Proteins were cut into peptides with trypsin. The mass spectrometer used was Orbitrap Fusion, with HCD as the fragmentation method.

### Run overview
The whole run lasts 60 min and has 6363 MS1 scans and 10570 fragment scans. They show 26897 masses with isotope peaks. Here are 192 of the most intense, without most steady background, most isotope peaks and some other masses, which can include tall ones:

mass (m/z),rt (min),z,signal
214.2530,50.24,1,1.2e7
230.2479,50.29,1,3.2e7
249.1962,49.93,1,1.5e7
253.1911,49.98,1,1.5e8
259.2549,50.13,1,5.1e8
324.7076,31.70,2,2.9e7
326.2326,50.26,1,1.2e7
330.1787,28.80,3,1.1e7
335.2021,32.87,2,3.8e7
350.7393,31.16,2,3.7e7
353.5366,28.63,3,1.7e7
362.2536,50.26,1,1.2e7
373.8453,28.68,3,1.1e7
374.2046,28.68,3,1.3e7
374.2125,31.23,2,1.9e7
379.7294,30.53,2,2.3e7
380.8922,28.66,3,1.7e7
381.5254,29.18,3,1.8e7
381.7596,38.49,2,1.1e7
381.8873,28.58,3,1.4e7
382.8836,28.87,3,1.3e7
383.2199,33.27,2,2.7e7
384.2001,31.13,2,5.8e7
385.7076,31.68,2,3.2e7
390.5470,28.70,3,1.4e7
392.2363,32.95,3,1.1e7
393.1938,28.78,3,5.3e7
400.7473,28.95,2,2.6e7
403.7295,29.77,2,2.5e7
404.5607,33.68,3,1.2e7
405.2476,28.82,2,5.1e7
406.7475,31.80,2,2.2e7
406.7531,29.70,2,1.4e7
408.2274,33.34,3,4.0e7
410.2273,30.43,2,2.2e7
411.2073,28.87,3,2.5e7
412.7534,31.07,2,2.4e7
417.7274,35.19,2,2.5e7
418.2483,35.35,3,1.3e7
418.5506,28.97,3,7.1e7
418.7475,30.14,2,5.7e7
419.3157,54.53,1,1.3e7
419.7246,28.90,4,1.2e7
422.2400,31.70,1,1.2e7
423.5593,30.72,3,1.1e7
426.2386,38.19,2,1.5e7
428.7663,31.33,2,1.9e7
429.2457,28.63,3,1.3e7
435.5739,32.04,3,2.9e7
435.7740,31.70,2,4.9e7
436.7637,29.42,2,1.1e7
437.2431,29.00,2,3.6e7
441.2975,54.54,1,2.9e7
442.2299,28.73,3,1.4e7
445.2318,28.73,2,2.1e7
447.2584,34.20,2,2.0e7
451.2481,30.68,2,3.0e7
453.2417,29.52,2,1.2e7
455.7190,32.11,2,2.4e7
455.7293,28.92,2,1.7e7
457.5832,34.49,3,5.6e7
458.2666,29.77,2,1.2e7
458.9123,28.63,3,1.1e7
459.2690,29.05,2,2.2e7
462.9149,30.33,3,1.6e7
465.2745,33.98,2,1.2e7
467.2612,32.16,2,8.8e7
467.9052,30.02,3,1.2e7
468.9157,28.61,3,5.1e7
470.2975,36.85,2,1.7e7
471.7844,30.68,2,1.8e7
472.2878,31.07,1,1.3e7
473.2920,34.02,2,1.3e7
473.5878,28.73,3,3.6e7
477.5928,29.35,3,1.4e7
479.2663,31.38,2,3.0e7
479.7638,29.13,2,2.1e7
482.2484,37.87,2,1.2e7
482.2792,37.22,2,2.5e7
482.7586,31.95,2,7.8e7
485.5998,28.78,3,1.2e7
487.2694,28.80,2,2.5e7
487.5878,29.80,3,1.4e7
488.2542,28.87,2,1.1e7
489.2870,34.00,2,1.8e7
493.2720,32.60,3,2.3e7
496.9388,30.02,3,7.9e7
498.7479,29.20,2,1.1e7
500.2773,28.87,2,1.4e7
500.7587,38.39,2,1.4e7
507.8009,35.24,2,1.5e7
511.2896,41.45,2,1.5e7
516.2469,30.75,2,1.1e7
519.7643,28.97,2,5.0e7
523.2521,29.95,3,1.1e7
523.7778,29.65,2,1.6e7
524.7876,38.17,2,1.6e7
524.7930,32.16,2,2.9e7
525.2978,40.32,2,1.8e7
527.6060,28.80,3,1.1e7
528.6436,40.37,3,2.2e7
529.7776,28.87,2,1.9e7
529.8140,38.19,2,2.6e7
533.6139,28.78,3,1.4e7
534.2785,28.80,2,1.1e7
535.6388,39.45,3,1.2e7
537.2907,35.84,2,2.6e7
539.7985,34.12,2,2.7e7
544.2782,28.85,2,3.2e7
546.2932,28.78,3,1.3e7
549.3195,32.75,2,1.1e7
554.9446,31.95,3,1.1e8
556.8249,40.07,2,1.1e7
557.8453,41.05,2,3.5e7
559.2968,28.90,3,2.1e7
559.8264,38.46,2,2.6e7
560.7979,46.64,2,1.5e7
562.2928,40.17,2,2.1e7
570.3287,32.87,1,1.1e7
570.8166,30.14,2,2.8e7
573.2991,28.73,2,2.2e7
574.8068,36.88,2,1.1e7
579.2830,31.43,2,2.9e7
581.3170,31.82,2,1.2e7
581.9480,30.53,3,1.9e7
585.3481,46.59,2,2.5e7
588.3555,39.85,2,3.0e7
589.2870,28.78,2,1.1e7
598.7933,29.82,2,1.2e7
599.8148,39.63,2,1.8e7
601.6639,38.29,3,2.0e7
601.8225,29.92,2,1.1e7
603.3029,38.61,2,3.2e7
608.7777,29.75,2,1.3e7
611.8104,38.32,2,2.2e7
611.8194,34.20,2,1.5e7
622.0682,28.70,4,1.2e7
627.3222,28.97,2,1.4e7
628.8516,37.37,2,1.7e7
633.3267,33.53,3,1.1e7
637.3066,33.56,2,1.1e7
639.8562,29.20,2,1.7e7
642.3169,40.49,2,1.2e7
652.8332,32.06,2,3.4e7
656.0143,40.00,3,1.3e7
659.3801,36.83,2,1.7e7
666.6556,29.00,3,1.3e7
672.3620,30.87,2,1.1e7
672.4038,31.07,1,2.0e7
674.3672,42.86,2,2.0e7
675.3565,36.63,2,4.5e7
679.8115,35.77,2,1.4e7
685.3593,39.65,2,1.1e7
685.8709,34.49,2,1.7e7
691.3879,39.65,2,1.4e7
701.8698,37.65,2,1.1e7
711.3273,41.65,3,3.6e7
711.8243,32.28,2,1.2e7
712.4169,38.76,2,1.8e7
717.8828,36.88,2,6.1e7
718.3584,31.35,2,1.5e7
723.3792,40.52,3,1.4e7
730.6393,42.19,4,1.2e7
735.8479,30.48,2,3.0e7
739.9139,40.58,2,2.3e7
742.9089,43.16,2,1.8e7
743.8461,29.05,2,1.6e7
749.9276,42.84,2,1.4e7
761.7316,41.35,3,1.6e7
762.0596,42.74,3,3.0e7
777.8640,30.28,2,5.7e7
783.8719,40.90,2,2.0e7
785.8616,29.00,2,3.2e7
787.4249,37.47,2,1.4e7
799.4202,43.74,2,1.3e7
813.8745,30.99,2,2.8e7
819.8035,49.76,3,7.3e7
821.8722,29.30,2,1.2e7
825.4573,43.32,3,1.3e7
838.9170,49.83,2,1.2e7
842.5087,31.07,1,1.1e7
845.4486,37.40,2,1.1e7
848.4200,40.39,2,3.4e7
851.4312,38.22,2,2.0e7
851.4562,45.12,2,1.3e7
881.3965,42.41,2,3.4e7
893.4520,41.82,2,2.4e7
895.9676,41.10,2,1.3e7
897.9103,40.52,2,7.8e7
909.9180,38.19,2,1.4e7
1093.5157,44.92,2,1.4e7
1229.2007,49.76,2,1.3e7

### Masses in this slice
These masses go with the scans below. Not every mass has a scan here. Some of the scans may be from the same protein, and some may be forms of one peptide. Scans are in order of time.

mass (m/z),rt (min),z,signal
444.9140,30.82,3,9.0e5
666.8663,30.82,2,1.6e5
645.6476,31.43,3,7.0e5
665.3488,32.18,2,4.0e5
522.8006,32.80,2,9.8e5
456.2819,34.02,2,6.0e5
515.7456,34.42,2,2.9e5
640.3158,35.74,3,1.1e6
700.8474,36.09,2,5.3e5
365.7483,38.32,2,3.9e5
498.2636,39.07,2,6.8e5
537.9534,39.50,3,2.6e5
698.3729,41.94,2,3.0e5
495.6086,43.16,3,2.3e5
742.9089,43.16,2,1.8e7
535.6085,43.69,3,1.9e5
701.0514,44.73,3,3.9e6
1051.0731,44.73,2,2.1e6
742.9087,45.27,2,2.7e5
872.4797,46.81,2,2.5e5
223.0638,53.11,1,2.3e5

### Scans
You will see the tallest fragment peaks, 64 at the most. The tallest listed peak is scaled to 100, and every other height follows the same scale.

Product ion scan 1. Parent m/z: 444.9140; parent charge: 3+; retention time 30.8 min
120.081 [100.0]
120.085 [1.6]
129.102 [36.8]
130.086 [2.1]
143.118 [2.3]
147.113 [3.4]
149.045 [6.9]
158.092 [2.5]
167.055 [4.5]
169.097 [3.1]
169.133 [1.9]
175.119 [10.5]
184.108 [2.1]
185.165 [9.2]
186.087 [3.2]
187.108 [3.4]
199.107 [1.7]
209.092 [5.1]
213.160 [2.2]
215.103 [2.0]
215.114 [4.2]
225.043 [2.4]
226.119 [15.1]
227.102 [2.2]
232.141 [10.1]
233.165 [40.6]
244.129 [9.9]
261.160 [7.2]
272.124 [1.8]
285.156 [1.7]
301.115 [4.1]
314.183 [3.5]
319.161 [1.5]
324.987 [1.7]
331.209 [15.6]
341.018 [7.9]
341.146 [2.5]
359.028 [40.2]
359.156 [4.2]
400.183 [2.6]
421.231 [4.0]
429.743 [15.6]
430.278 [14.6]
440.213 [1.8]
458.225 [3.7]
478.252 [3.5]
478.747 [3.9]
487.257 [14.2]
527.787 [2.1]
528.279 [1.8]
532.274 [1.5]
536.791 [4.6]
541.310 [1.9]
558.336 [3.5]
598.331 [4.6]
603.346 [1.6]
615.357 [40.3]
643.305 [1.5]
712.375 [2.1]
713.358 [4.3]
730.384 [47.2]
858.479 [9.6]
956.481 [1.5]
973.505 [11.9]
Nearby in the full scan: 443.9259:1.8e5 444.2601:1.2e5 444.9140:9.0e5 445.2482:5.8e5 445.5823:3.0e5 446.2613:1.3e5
Fragment matches:
120.081: imm. F
158.092: y1-NH3+
175.119: y1+
185.165: internal LV-CO
186.087: internal GQ
187.108: internal VD-CO
213.160: internal LV
215.103: internal VD
215.114: y2-NH3+
232.141: y2+
233.165: a2+
244.129: internal DK
261.160: b2+
285.156: internal GQV
301.115: internal DGQ
314.183: y3-NH3+
331.209: y3+
359.156: internal DKD
400.183: internal DGQV
421.231: y8-NH3++
429.743: y8++
430.278: y4+
458.225: internal VDKD
478.252: y9-H2O++
478.747: y9-NH3++
487.257: y9++
527.787: y10-H2O++
528.279: y10-NH3++
536.791: y10++
541.310: y5-NH3+
558.336: y5+
598.331: y6-NH3+
603.346: b5+
615.357: y6+
712.375: y7-H2O+
713.358: y7-NH3+
730.384: y7+
858.479: y8+
956.481: y9-NH3+
973.505: y9+
First choice: FLVDKDGQVVGR
Posterior probability: 99%

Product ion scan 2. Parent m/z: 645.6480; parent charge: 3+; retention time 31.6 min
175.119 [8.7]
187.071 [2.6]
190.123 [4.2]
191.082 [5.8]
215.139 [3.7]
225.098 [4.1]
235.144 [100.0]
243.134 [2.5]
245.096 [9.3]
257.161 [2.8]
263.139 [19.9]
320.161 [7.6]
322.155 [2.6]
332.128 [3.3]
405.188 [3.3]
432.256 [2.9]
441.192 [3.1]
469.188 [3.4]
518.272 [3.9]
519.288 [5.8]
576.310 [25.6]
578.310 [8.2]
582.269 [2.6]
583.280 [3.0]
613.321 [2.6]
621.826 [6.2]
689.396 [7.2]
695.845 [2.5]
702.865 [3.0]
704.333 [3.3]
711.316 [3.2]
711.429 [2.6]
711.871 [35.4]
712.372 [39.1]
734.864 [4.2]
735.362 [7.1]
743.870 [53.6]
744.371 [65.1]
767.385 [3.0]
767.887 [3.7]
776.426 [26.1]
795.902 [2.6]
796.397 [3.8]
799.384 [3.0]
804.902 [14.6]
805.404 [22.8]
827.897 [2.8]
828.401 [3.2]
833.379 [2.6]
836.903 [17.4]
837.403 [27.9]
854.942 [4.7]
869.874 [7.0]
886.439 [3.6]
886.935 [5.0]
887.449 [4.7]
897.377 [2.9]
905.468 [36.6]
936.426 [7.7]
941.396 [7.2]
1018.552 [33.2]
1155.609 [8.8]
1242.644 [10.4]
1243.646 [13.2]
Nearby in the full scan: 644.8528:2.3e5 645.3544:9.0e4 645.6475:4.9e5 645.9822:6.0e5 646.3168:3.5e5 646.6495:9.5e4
Fragment matches:
175.119: y1+
187.071: internal GE
215.139: internal LE-CO
225.098: internal SH
235.144: a2+
243.134: internal LE
245.096: internal PM(ox)
257.161: y2-NH3+
263.139: b2+
320.161: b3+
332.128: internal PM(ox)S
432.256: y4+
469.188: internal PM(ox)SH
519.288: y5+
576.310: y6+
578.310: y11++
582.269: internal PM(ox)SHL
621.826: y12++
689.396: y7+
711.316: internal PM(ox)SHLE
711.871: y14-CH4SO++
712.372: y14-CH4SO++ isotope
734.864: y14-H2O++
735.362: y14-NH3++
743.870: y14++
744.371: y14++ isotope
776.426: y8+
799.384: y15-H2O++
804.902: y16-CH4SO++
805.404: y16-CH4SO++ isotope
827.897: y16-H2O++
828.401: y16-H2O++ isotope
836.903: y16++
837.403: y16++ isotope
886.439: y17++
886.935: y17++ isotope
905.468: y9+
1018.552: y10+
1155.609: y11+
1242.644: y12+
1243.646: y12+ isotope
First choice: YVGEPM(ox)SHLESIGSSAVR
Posterior probability: 99%

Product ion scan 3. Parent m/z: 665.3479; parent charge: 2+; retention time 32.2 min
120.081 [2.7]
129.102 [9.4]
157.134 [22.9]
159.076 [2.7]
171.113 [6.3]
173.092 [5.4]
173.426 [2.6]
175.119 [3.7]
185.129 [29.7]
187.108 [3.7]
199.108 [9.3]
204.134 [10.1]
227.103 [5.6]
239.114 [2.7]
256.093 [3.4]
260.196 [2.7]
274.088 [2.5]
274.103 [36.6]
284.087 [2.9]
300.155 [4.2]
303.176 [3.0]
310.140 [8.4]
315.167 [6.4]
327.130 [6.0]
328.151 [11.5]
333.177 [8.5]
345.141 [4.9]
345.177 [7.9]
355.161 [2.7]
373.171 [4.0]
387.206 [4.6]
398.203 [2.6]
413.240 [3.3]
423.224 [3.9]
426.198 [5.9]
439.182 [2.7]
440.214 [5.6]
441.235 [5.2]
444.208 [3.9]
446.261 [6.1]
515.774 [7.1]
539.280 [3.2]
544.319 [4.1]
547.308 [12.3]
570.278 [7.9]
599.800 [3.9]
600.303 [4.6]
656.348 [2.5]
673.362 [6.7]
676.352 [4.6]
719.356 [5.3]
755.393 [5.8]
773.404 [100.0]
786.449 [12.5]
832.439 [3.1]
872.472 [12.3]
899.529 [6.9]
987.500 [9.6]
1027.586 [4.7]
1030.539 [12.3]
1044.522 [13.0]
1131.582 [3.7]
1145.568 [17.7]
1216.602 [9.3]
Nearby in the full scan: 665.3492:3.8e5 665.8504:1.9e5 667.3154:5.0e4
Fragment matches:
129.102: y1-H2O+
157.134: a2+
159.076: internal TG
173.092: internal AT
185.129: b2+
187.108: y2-NH3+
199.108: internal PE-CO
204.134: y2+
227.103: internal PE
256.093: internal TGD-H2O
274.103: internal TGD
300.155: internal IEG
310.140: internal PET-H2O
315.167: y3-H2O+
328.151: internal PET
333.177: y3+
345.141: internal ATGD
373.171: internal TGDV
387.206: y7++
440.214: b5-H2O+
441.235: internal PETI
446.261: y4+
539.280: b6-H2O+
547.308: y5+
570.278: internal PETIE
599.800: y12-H2O++
600.303: y12-H2O++ isotope
656.348: p-H2O++
676.352: y6+
755.393: y7-H2O+
773.404: y7+
872.472: y8+
987.500: y9+
1044.522: y10+
1145.568: y11+
1216.602: y12+
First choice: IATGDVPETIEGK
Posterior probability: 99%

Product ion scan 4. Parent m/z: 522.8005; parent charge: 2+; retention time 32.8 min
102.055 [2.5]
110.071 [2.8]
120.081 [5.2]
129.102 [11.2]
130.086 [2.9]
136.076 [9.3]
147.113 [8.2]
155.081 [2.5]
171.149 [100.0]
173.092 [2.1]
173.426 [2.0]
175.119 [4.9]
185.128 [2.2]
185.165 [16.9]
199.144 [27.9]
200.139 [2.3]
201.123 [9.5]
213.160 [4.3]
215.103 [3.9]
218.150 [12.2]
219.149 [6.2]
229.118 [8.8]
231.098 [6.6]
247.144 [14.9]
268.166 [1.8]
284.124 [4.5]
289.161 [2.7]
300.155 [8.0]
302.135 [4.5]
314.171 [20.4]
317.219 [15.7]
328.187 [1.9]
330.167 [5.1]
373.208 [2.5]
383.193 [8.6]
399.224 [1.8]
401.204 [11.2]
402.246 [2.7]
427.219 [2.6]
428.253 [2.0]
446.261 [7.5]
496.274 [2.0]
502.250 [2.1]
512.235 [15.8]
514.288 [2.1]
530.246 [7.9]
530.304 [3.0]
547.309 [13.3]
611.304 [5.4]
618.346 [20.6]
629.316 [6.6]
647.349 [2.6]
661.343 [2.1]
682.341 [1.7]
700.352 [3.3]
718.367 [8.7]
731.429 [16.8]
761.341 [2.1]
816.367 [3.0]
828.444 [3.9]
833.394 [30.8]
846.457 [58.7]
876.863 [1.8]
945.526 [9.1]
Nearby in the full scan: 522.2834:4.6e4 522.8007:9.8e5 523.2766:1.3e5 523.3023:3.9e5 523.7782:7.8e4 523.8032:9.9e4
Fragment matches:
102.055: imm. E
129.102: y1-H2O+
130.086: y1-NH3+
147.113: y1+
155.081: internal AT-H2O
171.149: a2+
173.092: internal AT
185.128: internal LA
199.144: b2+
200.139: y2-H2O+
201.123: y2-NH3+
215.103: internal VD
218.150: y2+
229.118: internal DL
231.098: internal TE
284.124: internal ATE-H2O
300.155: internal DLA
302.135: internal ATE
314.171: b3+
317.219: y3+
328.187: internal VDL
330.167: internal TEV
399.224: internal VDLA
401.204: internal DLAT
428.253: y4-H2O+
446.261: y4+
514.288: p-NH3++
547.309: y5+
618.346: y6+
731.429: y7+
828.444: y8-H2O+
846.457: y8+
945.526: y9+
First choice: VVDLATEVAK
Posterior probability: 99%

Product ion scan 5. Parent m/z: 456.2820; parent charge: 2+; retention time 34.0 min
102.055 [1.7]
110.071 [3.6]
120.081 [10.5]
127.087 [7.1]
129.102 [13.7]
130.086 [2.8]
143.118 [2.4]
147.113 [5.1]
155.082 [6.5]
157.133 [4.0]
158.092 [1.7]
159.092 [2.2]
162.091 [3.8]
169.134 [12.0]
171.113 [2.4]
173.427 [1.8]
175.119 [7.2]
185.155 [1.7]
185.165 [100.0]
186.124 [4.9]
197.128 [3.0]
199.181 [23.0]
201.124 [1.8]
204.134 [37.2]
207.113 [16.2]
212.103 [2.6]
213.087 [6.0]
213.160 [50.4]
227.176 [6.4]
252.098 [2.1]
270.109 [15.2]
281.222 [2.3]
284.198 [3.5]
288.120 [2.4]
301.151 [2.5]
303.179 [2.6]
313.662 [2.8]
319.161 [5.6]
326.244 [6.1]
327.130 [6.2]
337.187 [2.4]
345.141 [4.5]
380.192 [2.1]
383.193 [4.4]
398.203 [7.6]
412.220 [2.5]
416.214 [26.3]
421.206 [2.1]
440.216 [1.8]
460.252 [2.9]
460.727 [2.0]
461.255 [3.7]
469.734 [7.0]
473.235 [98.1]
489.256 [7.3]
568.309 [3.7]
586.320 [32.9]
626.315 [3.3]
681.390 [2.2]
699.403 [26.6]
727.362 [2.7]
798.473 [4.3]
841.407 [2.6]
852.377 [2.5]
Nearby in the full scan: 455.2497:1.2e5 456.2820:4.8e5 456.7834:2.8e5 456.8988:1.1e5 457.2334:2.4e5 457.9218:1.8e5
Fragment matches:
127.087: internal GP-CO
129.102: y1-H2O+
130.086: y1-NH3+
143.118: internal IG-CO
147.113: y1+
155.082: internal GP
171.113: internal IG
185.165: a2+
186.124: y2-H2O+
199.181: internal II-CO
204.134: y2+
213.087: internal PD
213.160: b2+
227.176: internal II
270.109: internal GPD
284.198: internal IIG
301.151: y3-H2O+
319.161: y3+
326.244: b3+
327.130: internal GPDG
383.193: internal IGPD
398.203: y4-H2O+
416.214: y4+
473.235: y5+
568.309: y6-H2O+
586.320: y6+
681.390: y7-H2O+
699.403: y7+
798.473: y8+
First choice: LVIIGPDGK
Posterior probability: 50%
Other possibilities: LVILGPDGK, probability 50%
These differ only by I and L, which have the same mass.
Likely co-fragmented peptide: SFPVPNTHWAGR, charge 3, m/z 456.90; its peaks: y1+ 175.119, y3+ 303.179, y4+ 489.256, y5+ 626.315, y6+ 727.362, y7+ 841.407

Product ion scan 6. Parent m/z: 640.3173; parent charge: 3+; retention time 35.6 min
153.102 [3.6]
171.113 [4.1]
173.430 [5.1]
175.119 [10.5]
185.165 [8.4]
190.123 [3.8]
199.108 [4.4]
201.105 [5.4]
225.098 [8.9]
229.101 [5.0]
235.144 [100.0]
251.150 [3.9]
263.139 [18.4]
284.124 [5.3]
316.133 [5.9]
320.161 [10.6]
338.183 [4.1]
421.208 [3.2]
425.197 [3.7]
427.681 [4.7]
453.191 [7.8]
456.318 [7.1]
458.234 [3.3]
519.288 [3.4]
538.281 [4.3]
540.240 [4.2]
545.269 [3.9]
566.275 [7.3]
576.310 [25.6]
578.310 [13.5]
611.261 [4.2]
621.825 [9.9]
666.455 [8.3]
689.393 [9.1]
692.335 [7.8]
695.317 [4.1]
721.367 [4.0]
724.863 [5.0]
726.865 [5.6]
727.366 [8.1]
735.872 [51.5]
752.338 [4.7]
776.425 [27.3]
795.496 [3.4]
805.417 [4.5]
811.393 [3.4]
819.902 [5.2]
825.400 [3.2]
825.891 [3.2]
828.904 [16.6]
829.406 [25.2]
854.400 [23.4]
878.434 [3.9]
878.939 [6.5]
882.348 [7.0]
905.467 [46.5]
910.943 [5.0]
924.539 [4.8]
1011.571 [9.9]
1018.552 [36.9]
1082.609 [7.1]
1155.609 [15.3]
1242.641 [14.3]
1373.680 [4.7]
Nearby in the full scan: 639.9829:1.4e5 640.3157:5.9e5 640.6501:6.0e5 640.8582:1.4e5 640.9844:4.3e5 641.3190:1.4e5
Relative to scan 2, this peptide measures about 15.99 Da lighter. Shared peaks include scan 2's y7+, y8+, y9+, y10+, y11+, y11++, y12+ and y12++. Shifted by that mass, divided by the ion's charge: scan 2's y14++ to 735.872, y16++ to 828.904, y17++ to 878.434.
Fragment matches:
171.113: internal IG
175.119: y1+
201.105: internal PM-CO
225.098: internal SH
229.101: internal PM
235.144: a2+
251.150: internal HL
263.139: b2+
284.124: internal GEP
316.133: internal PMS
320.161: b3+
338.183: internal SHL
453.191: internal PMSH
519.288: y5+
566.275: internal PMSHL
576.310: y6+
578.310: y11++
621.825: y12++
689.393: y7+
695.317: internal PMSHLE
726.865: y14-H2O++
727.366: y14-H2O++ isotope
735.872: y14++
776.425: y8+
819.902: y16-H2O++
828.904: y16++
829.406: y16++ isotope
878.434: y17++
878.939: y17++ isotope
905.467: y9+
1018.552: y10+
1155.609: y11+
1242.641: y12+
1373.680: y13+
First choice: YVGEPMSHLESIGSSAVR
Posterior probability: 99%

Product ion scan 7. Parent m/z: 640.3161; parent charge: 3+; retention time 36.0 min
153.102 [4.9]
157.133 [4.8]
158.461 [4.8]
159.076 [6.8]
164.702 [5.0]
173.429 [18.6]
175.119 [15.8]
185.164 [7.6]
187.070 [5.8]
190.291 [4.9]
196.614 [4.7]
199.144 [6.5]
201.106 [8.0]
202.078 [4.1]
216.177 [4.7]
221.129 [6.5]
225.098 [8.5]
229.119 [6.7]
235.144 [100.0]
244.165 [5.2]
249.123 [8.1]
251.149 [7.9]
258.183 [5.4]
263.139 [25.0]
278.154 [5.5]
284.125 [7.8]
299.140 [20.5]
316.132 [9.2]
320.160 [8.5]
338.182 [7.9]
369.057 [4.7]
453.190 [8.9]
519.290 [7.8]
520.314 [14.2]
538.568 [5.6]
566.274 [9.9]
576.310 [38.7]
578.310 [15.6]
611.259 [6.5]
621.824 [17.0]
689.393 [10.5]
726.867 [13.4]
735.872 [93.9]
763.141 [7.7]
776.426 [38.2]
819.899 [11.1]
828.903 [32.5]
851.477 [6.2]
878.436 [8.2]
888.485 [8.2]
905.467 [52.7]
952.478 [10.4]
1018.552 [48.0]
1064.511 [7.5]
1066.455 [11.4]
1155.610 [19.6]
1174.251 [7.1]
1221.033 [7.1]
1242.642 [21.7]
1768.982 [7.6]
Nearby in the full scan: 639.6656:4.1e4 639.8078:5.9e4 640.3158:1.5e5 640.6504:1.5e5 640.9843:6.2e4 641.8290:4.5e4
Same precursor as scan 6 and at about the same time. The peaks in common include scan 6's y10+, y11+, y11++, y12+, y12++, y14++, y16++ and y17++.
Fragment matches:
159.076: internal SA
175.119: y1+
187.070: internal GE
225.098: internal SH
235.144: a2+
251.149: internal HL
263.139: b2+
284.125: internal GEP
316.132: internal PMS
320.160: b3+
338.182: internal SHL
453.190: internal PMSH
519.290: y5+
566.274: internal PMSHL
576.310: y6+
578.310: y11++
621.824: y12++
689.393: y7+
726.867: y14-H2O++
735.872: y14++
776.426: y8+
819.899: y16-H2O++
828.903: y16++
878.436: y17++
905.467: y9+
1018.552: y10+
1155.610: y11+
1242.642: y12+
First choice: YVGEPMSHLESIGSSAVR
Posterior probability: 99%

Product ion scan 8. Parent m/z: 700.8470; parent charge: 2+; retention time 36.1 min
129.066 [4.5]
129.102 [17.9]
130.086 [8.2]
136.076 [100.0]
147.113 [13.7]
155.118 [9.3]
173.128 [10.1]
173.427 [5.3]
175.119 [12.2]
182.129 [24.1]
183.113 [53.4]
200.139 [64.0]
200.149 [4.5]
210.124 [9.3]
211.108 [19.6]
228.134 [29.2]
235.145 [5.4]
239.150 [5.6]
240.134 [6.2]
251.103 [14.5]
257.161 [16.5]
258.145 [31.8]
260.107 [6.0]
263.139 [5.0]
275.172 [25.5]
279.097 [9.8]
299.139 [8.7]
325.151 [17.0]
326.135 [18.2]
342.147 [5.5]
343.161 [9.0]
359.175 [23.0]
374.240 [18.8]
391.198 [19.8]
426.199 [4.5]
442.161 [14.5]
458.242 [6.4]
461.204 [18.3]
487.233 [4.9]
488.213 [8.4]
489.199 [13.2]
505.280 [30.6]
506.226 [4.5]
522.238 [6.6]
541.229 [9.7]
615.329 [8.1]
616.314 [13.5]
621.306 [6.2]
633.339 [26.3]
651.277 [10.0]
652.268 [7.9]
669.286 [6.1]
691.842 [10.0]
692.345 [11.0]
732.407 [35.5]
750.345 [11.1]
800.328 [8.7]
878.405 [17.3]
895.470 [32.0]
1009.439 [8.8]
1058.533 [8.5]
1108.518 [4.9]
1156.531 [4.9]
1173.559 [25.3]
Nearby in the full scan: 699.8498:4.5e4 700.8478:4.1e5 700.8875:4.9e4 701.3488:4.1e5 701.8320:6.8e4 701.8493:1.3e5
Fragment matches:
129.102: y1-H2O+
130.086: y1-NH3+
136.076: imm. Y
147.113: y1+
200.139: a2+
210.124: b2-H2O+
211.108: b2-NH3+
228.134: b2+
251.103: internal DY-CO
257.161: y2-H2O+
258.145: y2-NH3+
275.172: y2+
279.097: internal DY
325.151: b3-H2O+
326.135: b3-NH3+
343.161: b3+
374.240: y3+
488.213: b4-H2O+
489.199: b4-NH3+
506.226: b4+
522.238: internal FVQM(ox)
691.842: p-H2O++
692.345: p-H2O++ isotope
895.470: y7+
1009.439: b8-H2O+
1058.533: y8+
1108.518: b9-H2O+
1156.531: y9-NH3+
1173.559: y9+
First choice: QVDYFVQM(ox)VQK
Posterior probability: 95%

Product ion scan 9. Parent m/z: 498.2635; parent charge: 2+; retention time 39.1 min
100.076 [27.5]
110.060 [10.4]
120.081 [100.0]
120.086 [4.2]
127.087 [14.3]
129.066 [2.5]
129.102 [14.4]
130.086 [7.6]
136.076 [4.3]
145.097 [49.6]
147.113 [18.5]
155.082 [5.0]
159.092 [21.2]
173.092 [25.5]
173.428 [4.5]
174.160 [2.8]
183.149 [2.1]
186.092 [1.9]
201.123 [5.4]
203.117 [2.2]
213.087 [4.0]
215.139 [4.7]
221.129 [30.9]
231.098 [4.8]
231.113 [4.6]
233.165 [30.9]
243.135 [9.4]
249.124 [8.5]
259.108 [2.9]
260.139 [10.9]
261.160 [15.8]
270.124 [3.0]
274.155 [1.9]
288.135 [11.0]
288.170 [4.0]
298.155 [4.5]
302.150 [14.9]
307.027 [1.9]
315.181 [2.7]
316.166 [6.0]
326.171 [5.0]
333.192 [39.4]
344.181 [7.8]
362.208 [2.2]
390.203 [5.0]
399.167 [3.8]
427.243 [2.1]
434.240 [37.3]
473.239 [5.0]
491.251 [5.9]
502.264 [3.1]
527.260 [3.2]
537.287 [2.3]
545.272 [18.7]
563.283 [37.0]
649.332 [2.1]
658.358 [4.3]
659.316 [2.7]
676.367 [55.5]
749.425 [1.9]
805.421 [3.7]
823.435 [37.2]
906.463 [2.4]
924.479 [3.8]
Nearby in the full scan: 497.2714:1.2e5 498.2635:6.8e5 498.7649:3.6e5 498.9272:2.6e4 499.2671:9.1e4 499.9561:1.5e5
Fragment matches:
120.081: imm. F
129.102: y1-H2O+
130.086: y1-NH3+
145.097: a2+
147.113: y1+
155.082: b2-H2O+
159.092: imm. W
173.092: b2+
213.087: internal ET-H2O
215.139: internal LE-CO
221.129: internal TF-CO
231.098: internal ET
231.113: internal TF-H2O
233.165: internal FL-CO
243.135: internal LE
249.124: internal TF
260.139: internal TW-CO
261.160: internal FL
270.124: internal TW-H2O
288.135: internal TW
302.150: b3-H2O+
315.181: y2-H2O+
316.166: y2-NH3+
326.171: internal LET-H2O
333.192: y2+
344.181: internal LET
362.208: internal TFL
390.203: internal FLE
434.240: y3+
491.251: internal TFLE
545.272: y4-H2O+
563.283: y4+
658.358: y5-H2O+
676.367: y5+
805.421: y6-H2O+
823.435: y6+
924.479: y7+
First choice: ATFLETWK
Posterior probability: 99%

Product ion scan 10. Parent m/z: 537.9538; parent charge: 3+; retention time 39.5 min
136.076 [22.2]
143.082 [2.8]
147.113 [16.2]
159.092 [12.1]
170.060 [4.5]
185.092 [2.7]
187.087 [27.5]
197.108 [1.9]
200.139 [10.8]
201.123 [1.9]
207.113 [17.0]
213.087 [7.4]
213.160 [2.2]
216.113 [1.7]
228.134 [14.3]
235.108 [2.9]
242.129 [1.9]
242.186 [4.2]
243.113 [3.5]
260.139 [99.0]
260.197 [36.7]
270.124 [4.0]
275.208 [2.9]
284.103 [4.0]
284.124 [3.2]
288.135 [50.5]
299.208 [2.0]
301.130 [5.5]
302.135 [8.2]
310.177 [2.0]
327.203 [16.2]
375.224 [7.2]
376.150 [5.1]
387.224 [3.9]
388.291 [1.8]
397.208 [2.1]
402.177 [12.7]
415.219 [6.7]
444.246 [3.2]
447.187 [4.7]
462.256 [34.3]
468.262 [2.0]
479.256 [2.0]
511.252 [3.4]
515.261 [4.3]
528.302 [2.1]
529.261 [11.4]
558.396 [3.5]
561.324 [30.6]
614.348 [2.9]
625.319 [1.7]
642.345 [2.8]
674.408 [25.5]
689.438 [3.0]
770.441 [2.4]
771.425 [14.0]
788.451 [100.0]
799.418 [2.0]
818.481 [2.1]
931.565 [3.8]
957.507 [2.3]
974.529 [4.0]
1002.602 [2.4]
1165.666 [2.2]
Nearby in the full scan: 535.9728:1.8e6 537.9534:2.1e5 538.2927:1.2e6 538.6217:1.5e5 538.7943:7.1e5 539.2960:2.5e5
Fragment matches:
136.076: imm. Y
147.113: y1+
207.113: a2+
235.108: b2+
275.208: y2+
388.291: y3+
447.187: b4+
558.396: y5+
689.438: y6+
818.481: y7+
931.565: y8+
1002.602: y9+
1165.666: y10+
First choice: AYPDYALEMGLIKK
Posterior probability: 90%
Likely co-fragmented peptide: TWNLVSDIK, charge 2, m/z 538.29; its peaks: y2+ 260.197, b2+ 288.135, y3+ 375.224, b3+ 402.177, y4+ 462.256, b4+ 515.261, y5+ 561.324, y6+ 674.408, y7+ 788.451, y8+ 974.529

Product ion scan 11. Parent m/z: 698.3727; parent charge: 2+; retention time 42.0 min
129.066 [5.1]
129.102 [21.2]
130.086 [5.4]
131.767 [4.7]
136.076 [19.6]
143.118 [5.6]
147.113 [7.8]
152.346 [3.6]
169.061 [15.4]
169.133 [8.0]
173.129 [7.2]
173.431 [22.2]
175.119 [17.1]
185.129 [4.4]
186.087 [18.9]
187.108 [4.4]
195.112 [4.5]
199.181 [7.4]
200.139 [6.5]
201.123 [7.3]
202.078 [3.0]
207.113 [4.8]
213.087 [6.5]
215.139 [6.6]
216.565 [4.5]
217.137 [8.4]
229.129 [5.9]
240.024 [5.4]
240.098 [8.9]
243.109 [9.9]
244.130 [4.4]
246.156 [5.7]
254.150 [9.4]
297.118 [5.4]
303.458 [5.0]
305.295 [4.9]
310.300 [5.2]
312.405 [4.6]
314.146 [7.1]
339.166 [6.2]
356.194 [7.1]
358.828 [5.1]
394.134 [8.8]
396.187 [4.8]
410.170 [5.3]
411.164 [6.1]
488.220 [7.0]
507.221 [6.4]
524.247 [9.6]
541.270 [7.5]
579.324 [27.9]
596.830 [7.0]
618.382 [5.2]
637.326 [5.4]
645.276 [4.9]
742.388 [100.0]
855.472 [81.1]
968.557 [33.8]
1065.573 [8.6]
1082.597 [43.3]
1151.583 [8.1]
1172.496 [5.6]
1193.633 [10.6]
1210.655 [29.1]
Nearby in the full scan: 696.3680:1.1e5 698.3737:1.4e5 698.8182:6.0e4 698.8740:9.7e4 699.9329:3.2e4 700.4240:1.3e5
Fragment matches:
136.076: imm. Y
169.061: b2-NH3+
175.119: y1+
186.087: b2+
229.129: y2-NH3+
243.109: internal QN
246.156: y2+
297.118: b3-NH3+
314.146: b3+
356.194: internal QNL
411.164: b4-NH3+
524.247: b5-NH3+
541.270: b5+
579.324: y5+
596.830: y10-H2O++
637.326: b6-NH3+
742.388: y6+
855.472: y7+
968.557: y8+
1065.573: y9-NH3+
1082.597: y9+
1193.633: y10-NH3+
1210.655: y10+
First choice: GQQNLIYSFVAR
Posterior probability: 99%

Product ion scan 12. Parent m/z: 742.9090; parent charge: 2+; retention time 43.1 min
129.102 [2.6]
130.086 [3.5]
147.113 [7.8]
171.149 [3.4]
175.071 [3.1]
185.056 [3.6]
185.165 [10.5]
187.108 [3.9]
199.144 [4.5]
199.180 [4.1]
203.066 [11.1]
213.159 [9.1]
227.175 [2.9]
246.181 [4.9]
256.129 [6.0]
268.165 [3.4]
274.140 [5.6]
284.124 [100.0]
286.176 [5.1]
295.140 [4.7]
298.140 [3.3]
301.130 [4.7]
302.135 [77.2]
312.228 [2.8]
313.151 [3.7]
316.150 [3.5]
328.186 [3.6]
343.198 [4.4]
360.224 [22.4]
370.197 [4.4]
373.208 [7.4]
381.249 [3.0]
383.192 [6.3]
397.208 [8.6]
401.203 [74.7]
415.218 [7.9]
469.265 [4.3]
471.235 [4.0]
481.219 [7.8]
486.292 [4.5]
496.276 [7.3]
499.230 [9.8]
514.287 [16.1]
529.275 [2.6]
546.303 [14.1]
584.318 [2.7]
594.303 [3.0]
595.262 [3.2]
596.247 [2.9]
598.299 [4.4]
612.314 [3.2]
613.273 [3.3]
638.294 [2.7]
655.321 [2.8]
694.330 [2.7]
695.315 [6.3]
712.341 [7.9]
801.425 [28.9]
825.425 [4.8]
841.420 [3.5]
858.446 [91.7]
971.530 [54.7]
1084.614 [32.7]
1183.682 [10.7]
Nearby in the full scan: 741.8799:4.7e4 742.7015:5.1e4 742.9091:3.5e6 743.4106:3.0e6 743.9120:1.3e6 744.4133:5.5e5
Fragment matches:
129.102: y1-H2O+
130.086: y1-NH3+
147.113: y1+
171.149: internal VV-CO
175.071: a2+
185.056: b2-H2O+
185.165: internal VI-CO
187.108: internal SV
199.144: internal VV
199.180: internal IL-CO
203.066: b2+
213.159: internal VI
227.175: internal IL
246.181: y2+
256.129: internal GPT
268.165: internal SVV-H2O
274.140: a3+
284.124: b3-H2O+
286.176: internal SVV
301.130: internal WN
302.135: b3+
312.228: internal VVI
313.151: internal GGPT
343.198: y3-NH3+
360.224: y3+
373.208: a4+
383.192: b4-H2O+
401.203: b4+
486.292: a5+
496.276: b5-H2O+
499.230: internal PTWN
514.287: b5+
529.275: y4-NH3+
546.303: y4+
598.299: internal PTWNV
801.425: y7+
841.420: y8-NH3+
858.446: y8+
971.530: y9+
1084.614: y10+
1183.682: y11+
First choice: DSVVILGGPTWNVK
Posterior probability: 99%

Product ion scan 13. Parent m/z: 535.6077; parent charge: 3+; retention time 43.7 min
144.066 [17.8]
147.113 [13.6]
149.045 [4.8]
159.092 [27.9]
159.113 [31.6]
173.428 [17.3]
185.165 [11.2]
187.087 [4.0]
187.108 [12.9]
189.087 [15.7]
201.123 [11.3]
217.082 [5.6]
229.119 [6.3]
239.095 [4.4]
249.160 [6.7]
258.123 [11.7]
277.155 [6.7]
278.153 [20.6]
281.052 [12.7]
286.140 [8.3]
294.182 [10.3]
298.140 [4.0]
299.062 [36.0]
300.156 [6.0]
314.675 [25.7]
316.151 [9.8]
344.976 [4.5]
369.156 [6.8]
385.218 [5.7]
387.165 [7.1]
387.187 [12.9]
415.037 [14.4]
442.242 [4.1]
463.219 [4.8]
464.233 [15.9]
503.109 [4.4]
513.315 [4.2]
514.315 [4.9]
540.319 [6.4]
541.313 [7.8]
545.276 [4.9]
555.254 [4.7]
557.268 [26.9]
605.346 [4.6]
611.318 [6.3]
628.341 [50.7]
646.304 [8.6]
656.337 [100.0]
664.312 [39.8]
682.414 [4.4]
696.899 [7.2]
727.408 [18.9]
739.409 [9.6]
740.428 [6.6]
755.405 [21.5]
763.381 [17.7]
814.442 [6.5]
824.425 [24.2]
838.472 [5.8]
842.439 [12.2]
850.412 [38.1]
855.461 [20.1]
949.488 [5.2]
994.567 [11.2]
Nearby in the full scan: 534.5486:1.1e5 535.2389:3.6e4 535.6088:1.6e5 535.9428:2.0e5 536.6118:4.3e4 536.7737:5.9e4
Fragment matches:
147.113: y1+
159.092: imm. W
159.113: internal VS-CO
187.108: internal VS
201.123: a2+
229.119: b2+
258.123: internal AW
278.153: y2+
298.140: internal SVE-H2O
300.156: internal VEA
316.151: internal SVE
369.156: internal EAW-H2O
385.218: b3+
387.165: internal EAW
387.187: internal SVEA
442.242: internal LRDG
464.233: y3+
557.268: b5+
628.341: a6+
646.304: y5-H2O+
656.337: b6+
664.312: y5+
727.408: a7+
755.405: b7+
763.381: y6+
814.442: a8+
824.425: b8-H2O+
842.439: b8+
850.412: y7+
949.488: y8+
First choice: DLRDGVVSVEAWMK
Posterior probability: 99%

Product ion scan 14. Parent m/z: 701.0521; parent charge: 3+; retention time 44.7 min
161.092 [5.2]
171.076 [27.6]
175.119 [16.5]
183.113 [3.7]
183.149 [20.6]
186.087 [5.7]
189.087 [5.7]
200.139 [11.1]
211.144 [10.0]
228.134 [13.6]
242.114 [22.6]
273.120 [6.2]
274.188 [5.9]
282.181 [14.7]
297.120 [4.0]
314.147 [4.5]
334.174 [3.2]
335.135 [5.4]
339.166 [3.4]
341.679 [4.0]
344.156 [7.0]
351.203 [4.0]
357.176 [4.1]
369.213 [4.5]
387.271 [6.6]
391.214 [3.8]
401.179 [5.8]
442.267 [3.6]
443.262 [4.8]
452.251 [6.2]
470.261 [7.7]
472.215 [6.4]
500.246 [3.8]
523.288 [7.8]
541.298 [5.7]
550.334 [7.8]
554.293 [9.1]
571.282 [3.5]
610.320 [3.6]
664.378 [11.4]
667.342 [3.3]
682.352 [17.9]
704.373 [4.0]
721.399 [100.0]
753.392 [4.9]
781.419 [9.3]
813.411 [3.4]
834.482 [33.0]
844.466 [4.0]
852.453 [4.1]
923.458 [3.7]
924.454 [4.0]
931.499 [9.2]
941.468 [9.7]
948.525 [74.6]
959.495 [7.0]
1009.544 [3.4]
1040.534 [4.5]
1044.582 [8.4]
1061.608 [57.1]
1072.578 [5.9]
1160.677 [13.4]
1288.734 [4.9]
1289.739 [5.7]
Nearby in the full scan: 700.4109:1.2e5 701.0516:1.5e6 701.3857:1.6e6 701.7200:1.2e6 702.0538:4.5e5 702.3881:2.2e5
Fragment matches:
161.092: a2+
171.076: b2-H2O+
175.119: y1+
183.149: internal PI-CO
186.087: internal GQ
189.087: b2+
200.139: internal QV-CO
211.144: internal PI
228.134: internal QV
242.114: b3-H2O+
273.120: internal SGQ
274.188: y2+
282.181: internal API
314.147: internal GQQ
335.135: internal GNY
339.166: b4-H2O+
344.156: internal ASGQ
357.176: b4+
369.213: internal SAPI
387.271: y3+
401.179: internal SGQQ
442.267: a5+
452.251: b5-H2O+
470.261: b5+
523.288: b6-H2O+
541.298: b6+
550.334: y4+
554.293: internal PIASGQ
610.320: b7-H2O+
664.378: y5+
667.342: b8-H2O+
704.373: y6-NH3+
721.399: y6+
813.411: b9+
834.482: y7+
923.458: b10-H2O+
924.454: b10-H2O+ isotope
931.499: y8-NH3+
941.468: b10+
948.525: y8+
1040.534: b11+
1044.582: y9-NH3+
1061.608: y9+
1160.677: y10+
1288.734: y11+
1289.739: y11+ isotope
First choice: TSAPIASGQQVLNIGNYLVR
Posterior probability: 99%

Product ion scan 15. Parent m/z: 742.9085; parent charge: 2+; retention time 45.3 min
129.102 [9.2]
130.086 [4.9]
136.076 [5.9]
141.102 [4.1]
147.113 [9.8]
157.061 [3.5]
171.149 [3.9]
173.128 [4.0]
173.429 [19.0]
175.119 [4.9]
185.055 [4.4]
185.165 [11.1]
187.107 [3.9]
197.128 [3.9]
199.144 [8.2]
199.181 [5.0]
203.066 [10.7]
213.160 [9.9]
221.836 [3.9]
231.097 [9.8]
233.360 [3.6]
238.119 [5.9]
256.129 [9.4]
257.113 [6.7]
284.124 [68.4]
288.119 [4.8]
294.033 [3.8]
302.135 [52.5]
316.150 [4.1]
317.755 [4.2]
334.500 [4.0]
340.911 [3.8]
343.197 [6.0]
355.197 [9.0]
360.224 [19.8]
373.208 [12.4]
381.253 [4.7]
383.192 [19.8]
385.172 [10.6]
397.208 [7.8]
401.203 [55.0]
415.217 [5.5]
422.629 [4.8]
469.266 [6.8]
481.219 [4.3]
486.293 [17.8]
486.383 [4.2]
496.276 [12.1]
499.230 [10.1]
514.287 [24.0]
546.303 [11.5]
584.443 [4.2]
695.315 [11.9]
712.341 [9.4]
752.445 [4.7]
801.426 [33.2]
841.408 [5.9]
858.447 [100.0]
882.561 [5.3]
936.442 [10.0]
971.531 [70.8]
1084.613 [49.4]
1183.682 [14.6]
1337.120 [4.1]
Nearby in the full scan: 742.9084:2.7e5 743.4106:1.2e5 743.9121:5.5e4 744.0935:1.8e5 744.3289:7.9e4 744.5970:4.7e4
Same precursor as scan 12, but 2 min later. The peaks in common include that scan's y1+, y3+, y4+, y7+, y8+, y9+, y10+ and y11+.
Fragment matches:
129.102: y1-H2O+
130.086: y1-NH3+
147.113: y1+
171.149: internal VV-CO
185.055: b2-H2O+
185.165: internal VI-CO
187.107: internal SV
199.144: internal VV
203.066: b2+
213.160: internal VI
238.119: internal GPT-H2O
256.129: internal GPT
284.124: b3-H2O+
302.135: b3+
343.197: y3-NH3+
360.224: y3+
373.208: a4+
383.192: b4-H2O+
401.203: b4+
486.293: a5+
496.276: b5-H2O+
499.230: internal PTWN
514.287: b5+
546.303: y4+
801.426: y7+
858.447: y8+
971.531: y9+
1084.613: y10+
1183.682: y11+
First choice: DSVVILGGPTWNVK
Posterior probability: 99%

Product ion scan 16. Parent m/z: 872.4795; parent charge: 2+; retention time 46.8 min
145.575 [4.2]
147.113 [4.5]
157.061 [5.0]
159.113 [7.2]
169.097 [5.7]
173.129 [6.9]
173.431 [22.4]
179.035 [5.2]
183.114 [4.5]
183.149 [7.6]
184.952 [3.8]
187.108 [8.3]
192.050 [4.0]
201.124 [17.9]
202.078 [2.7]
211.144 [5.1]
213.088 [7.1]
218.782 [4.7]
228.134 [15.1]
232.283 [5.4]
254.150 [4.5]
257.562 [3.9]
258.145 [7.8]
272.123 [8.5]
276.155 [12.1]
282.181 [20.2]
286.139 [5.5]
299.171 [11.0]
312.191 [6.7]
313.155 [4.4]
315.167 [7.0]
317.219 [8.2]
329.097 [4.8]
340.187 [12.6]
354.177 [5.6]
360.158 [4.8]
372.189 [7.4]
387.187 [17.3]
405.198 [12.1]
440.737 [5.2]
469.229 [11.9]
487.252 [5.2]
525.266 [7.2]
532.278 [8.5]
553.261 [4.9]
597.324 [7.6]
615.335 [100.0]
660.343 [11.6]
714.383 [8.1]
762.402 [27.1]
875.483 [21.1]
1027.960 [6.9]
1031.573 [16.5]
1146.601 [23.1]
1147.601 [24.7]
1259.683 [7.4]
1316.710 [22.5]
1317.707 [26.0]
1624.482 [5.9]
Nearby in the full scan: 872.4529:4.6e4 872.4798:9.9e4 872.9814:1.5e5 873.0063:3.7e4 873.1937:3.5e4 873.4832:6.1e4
Fragment matches:
147.113: y1+
159.113: internal SV-CO
169.097: internal SV-H2O
173.129: a2+
183.114: b2-H2O+
183.149: internal PL-CO
187.108: internal SV
201.124: b2+
211.144: internal PL
228.134: internal VQ
258.145: y2-H2O+
272.123: internal DGV
276.155: y2+
282.181: b3-H2O+
286.139: internal GID
299.171: internal QGI
315.167: internal SVQ
340.187: internal PLE
372.189: internal SVQG
387.187: y3-H2O+
405.198: y3+
469.229: internal PLEE
487.252: internal FPLE
597.324: y5-H2O+
615.335: y5+
714.383: y13-NH3++
762.402: y6+
875.483: y7+
1031.573: y9+
1146.601: y10+
1147.601: y10+ isotope
1259.683: y11+
1316.710: y12+
1317.707: y12+ isotope
First choice: ISVQGIDGVLFPLEEK
Posterior probability: 99%

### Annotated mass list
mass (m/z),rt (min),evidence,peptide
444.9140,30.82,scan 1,FLVDKDGQVVGR
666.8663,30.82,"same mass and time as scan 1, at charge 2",FLVDKDGQVVGR
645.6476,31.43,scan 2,YVGEPM(ox)SHLESIGSSAVR
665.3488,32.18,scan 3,IATGDVPETIEGK
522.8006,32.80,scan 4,VVDLATEVAK
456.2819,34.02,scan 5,LVIIGPDGK (I or L uncertain)
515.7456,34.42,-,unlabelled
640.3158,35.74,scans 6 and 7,YVGEPMSHLESIGSSAVR
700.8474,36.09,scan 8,QVDYFVQM(ox)VQK
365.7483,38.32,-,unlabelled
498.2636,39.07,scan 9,ATFLETWK
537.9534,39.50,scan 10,AYPDYALEMGLIKK
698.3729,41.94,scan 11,GQQNLIYSFVAR
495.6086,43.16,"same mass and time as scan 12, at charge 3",DSVVILGGPTWNVK
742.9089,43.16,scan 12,DSVVILGGPTWNVK
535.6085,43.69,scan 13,DLRDGVVSVEAWMK
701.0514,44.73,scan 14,TSAPIASGQQVLNIGNYLVR
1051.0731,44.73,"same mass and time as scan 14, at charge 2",TSAPIASGQQVLNIGNYLVR
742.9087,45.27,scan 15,DSVVILGGPTWNVK
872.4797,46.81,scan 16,ISVQGIDGVLFPLEEK
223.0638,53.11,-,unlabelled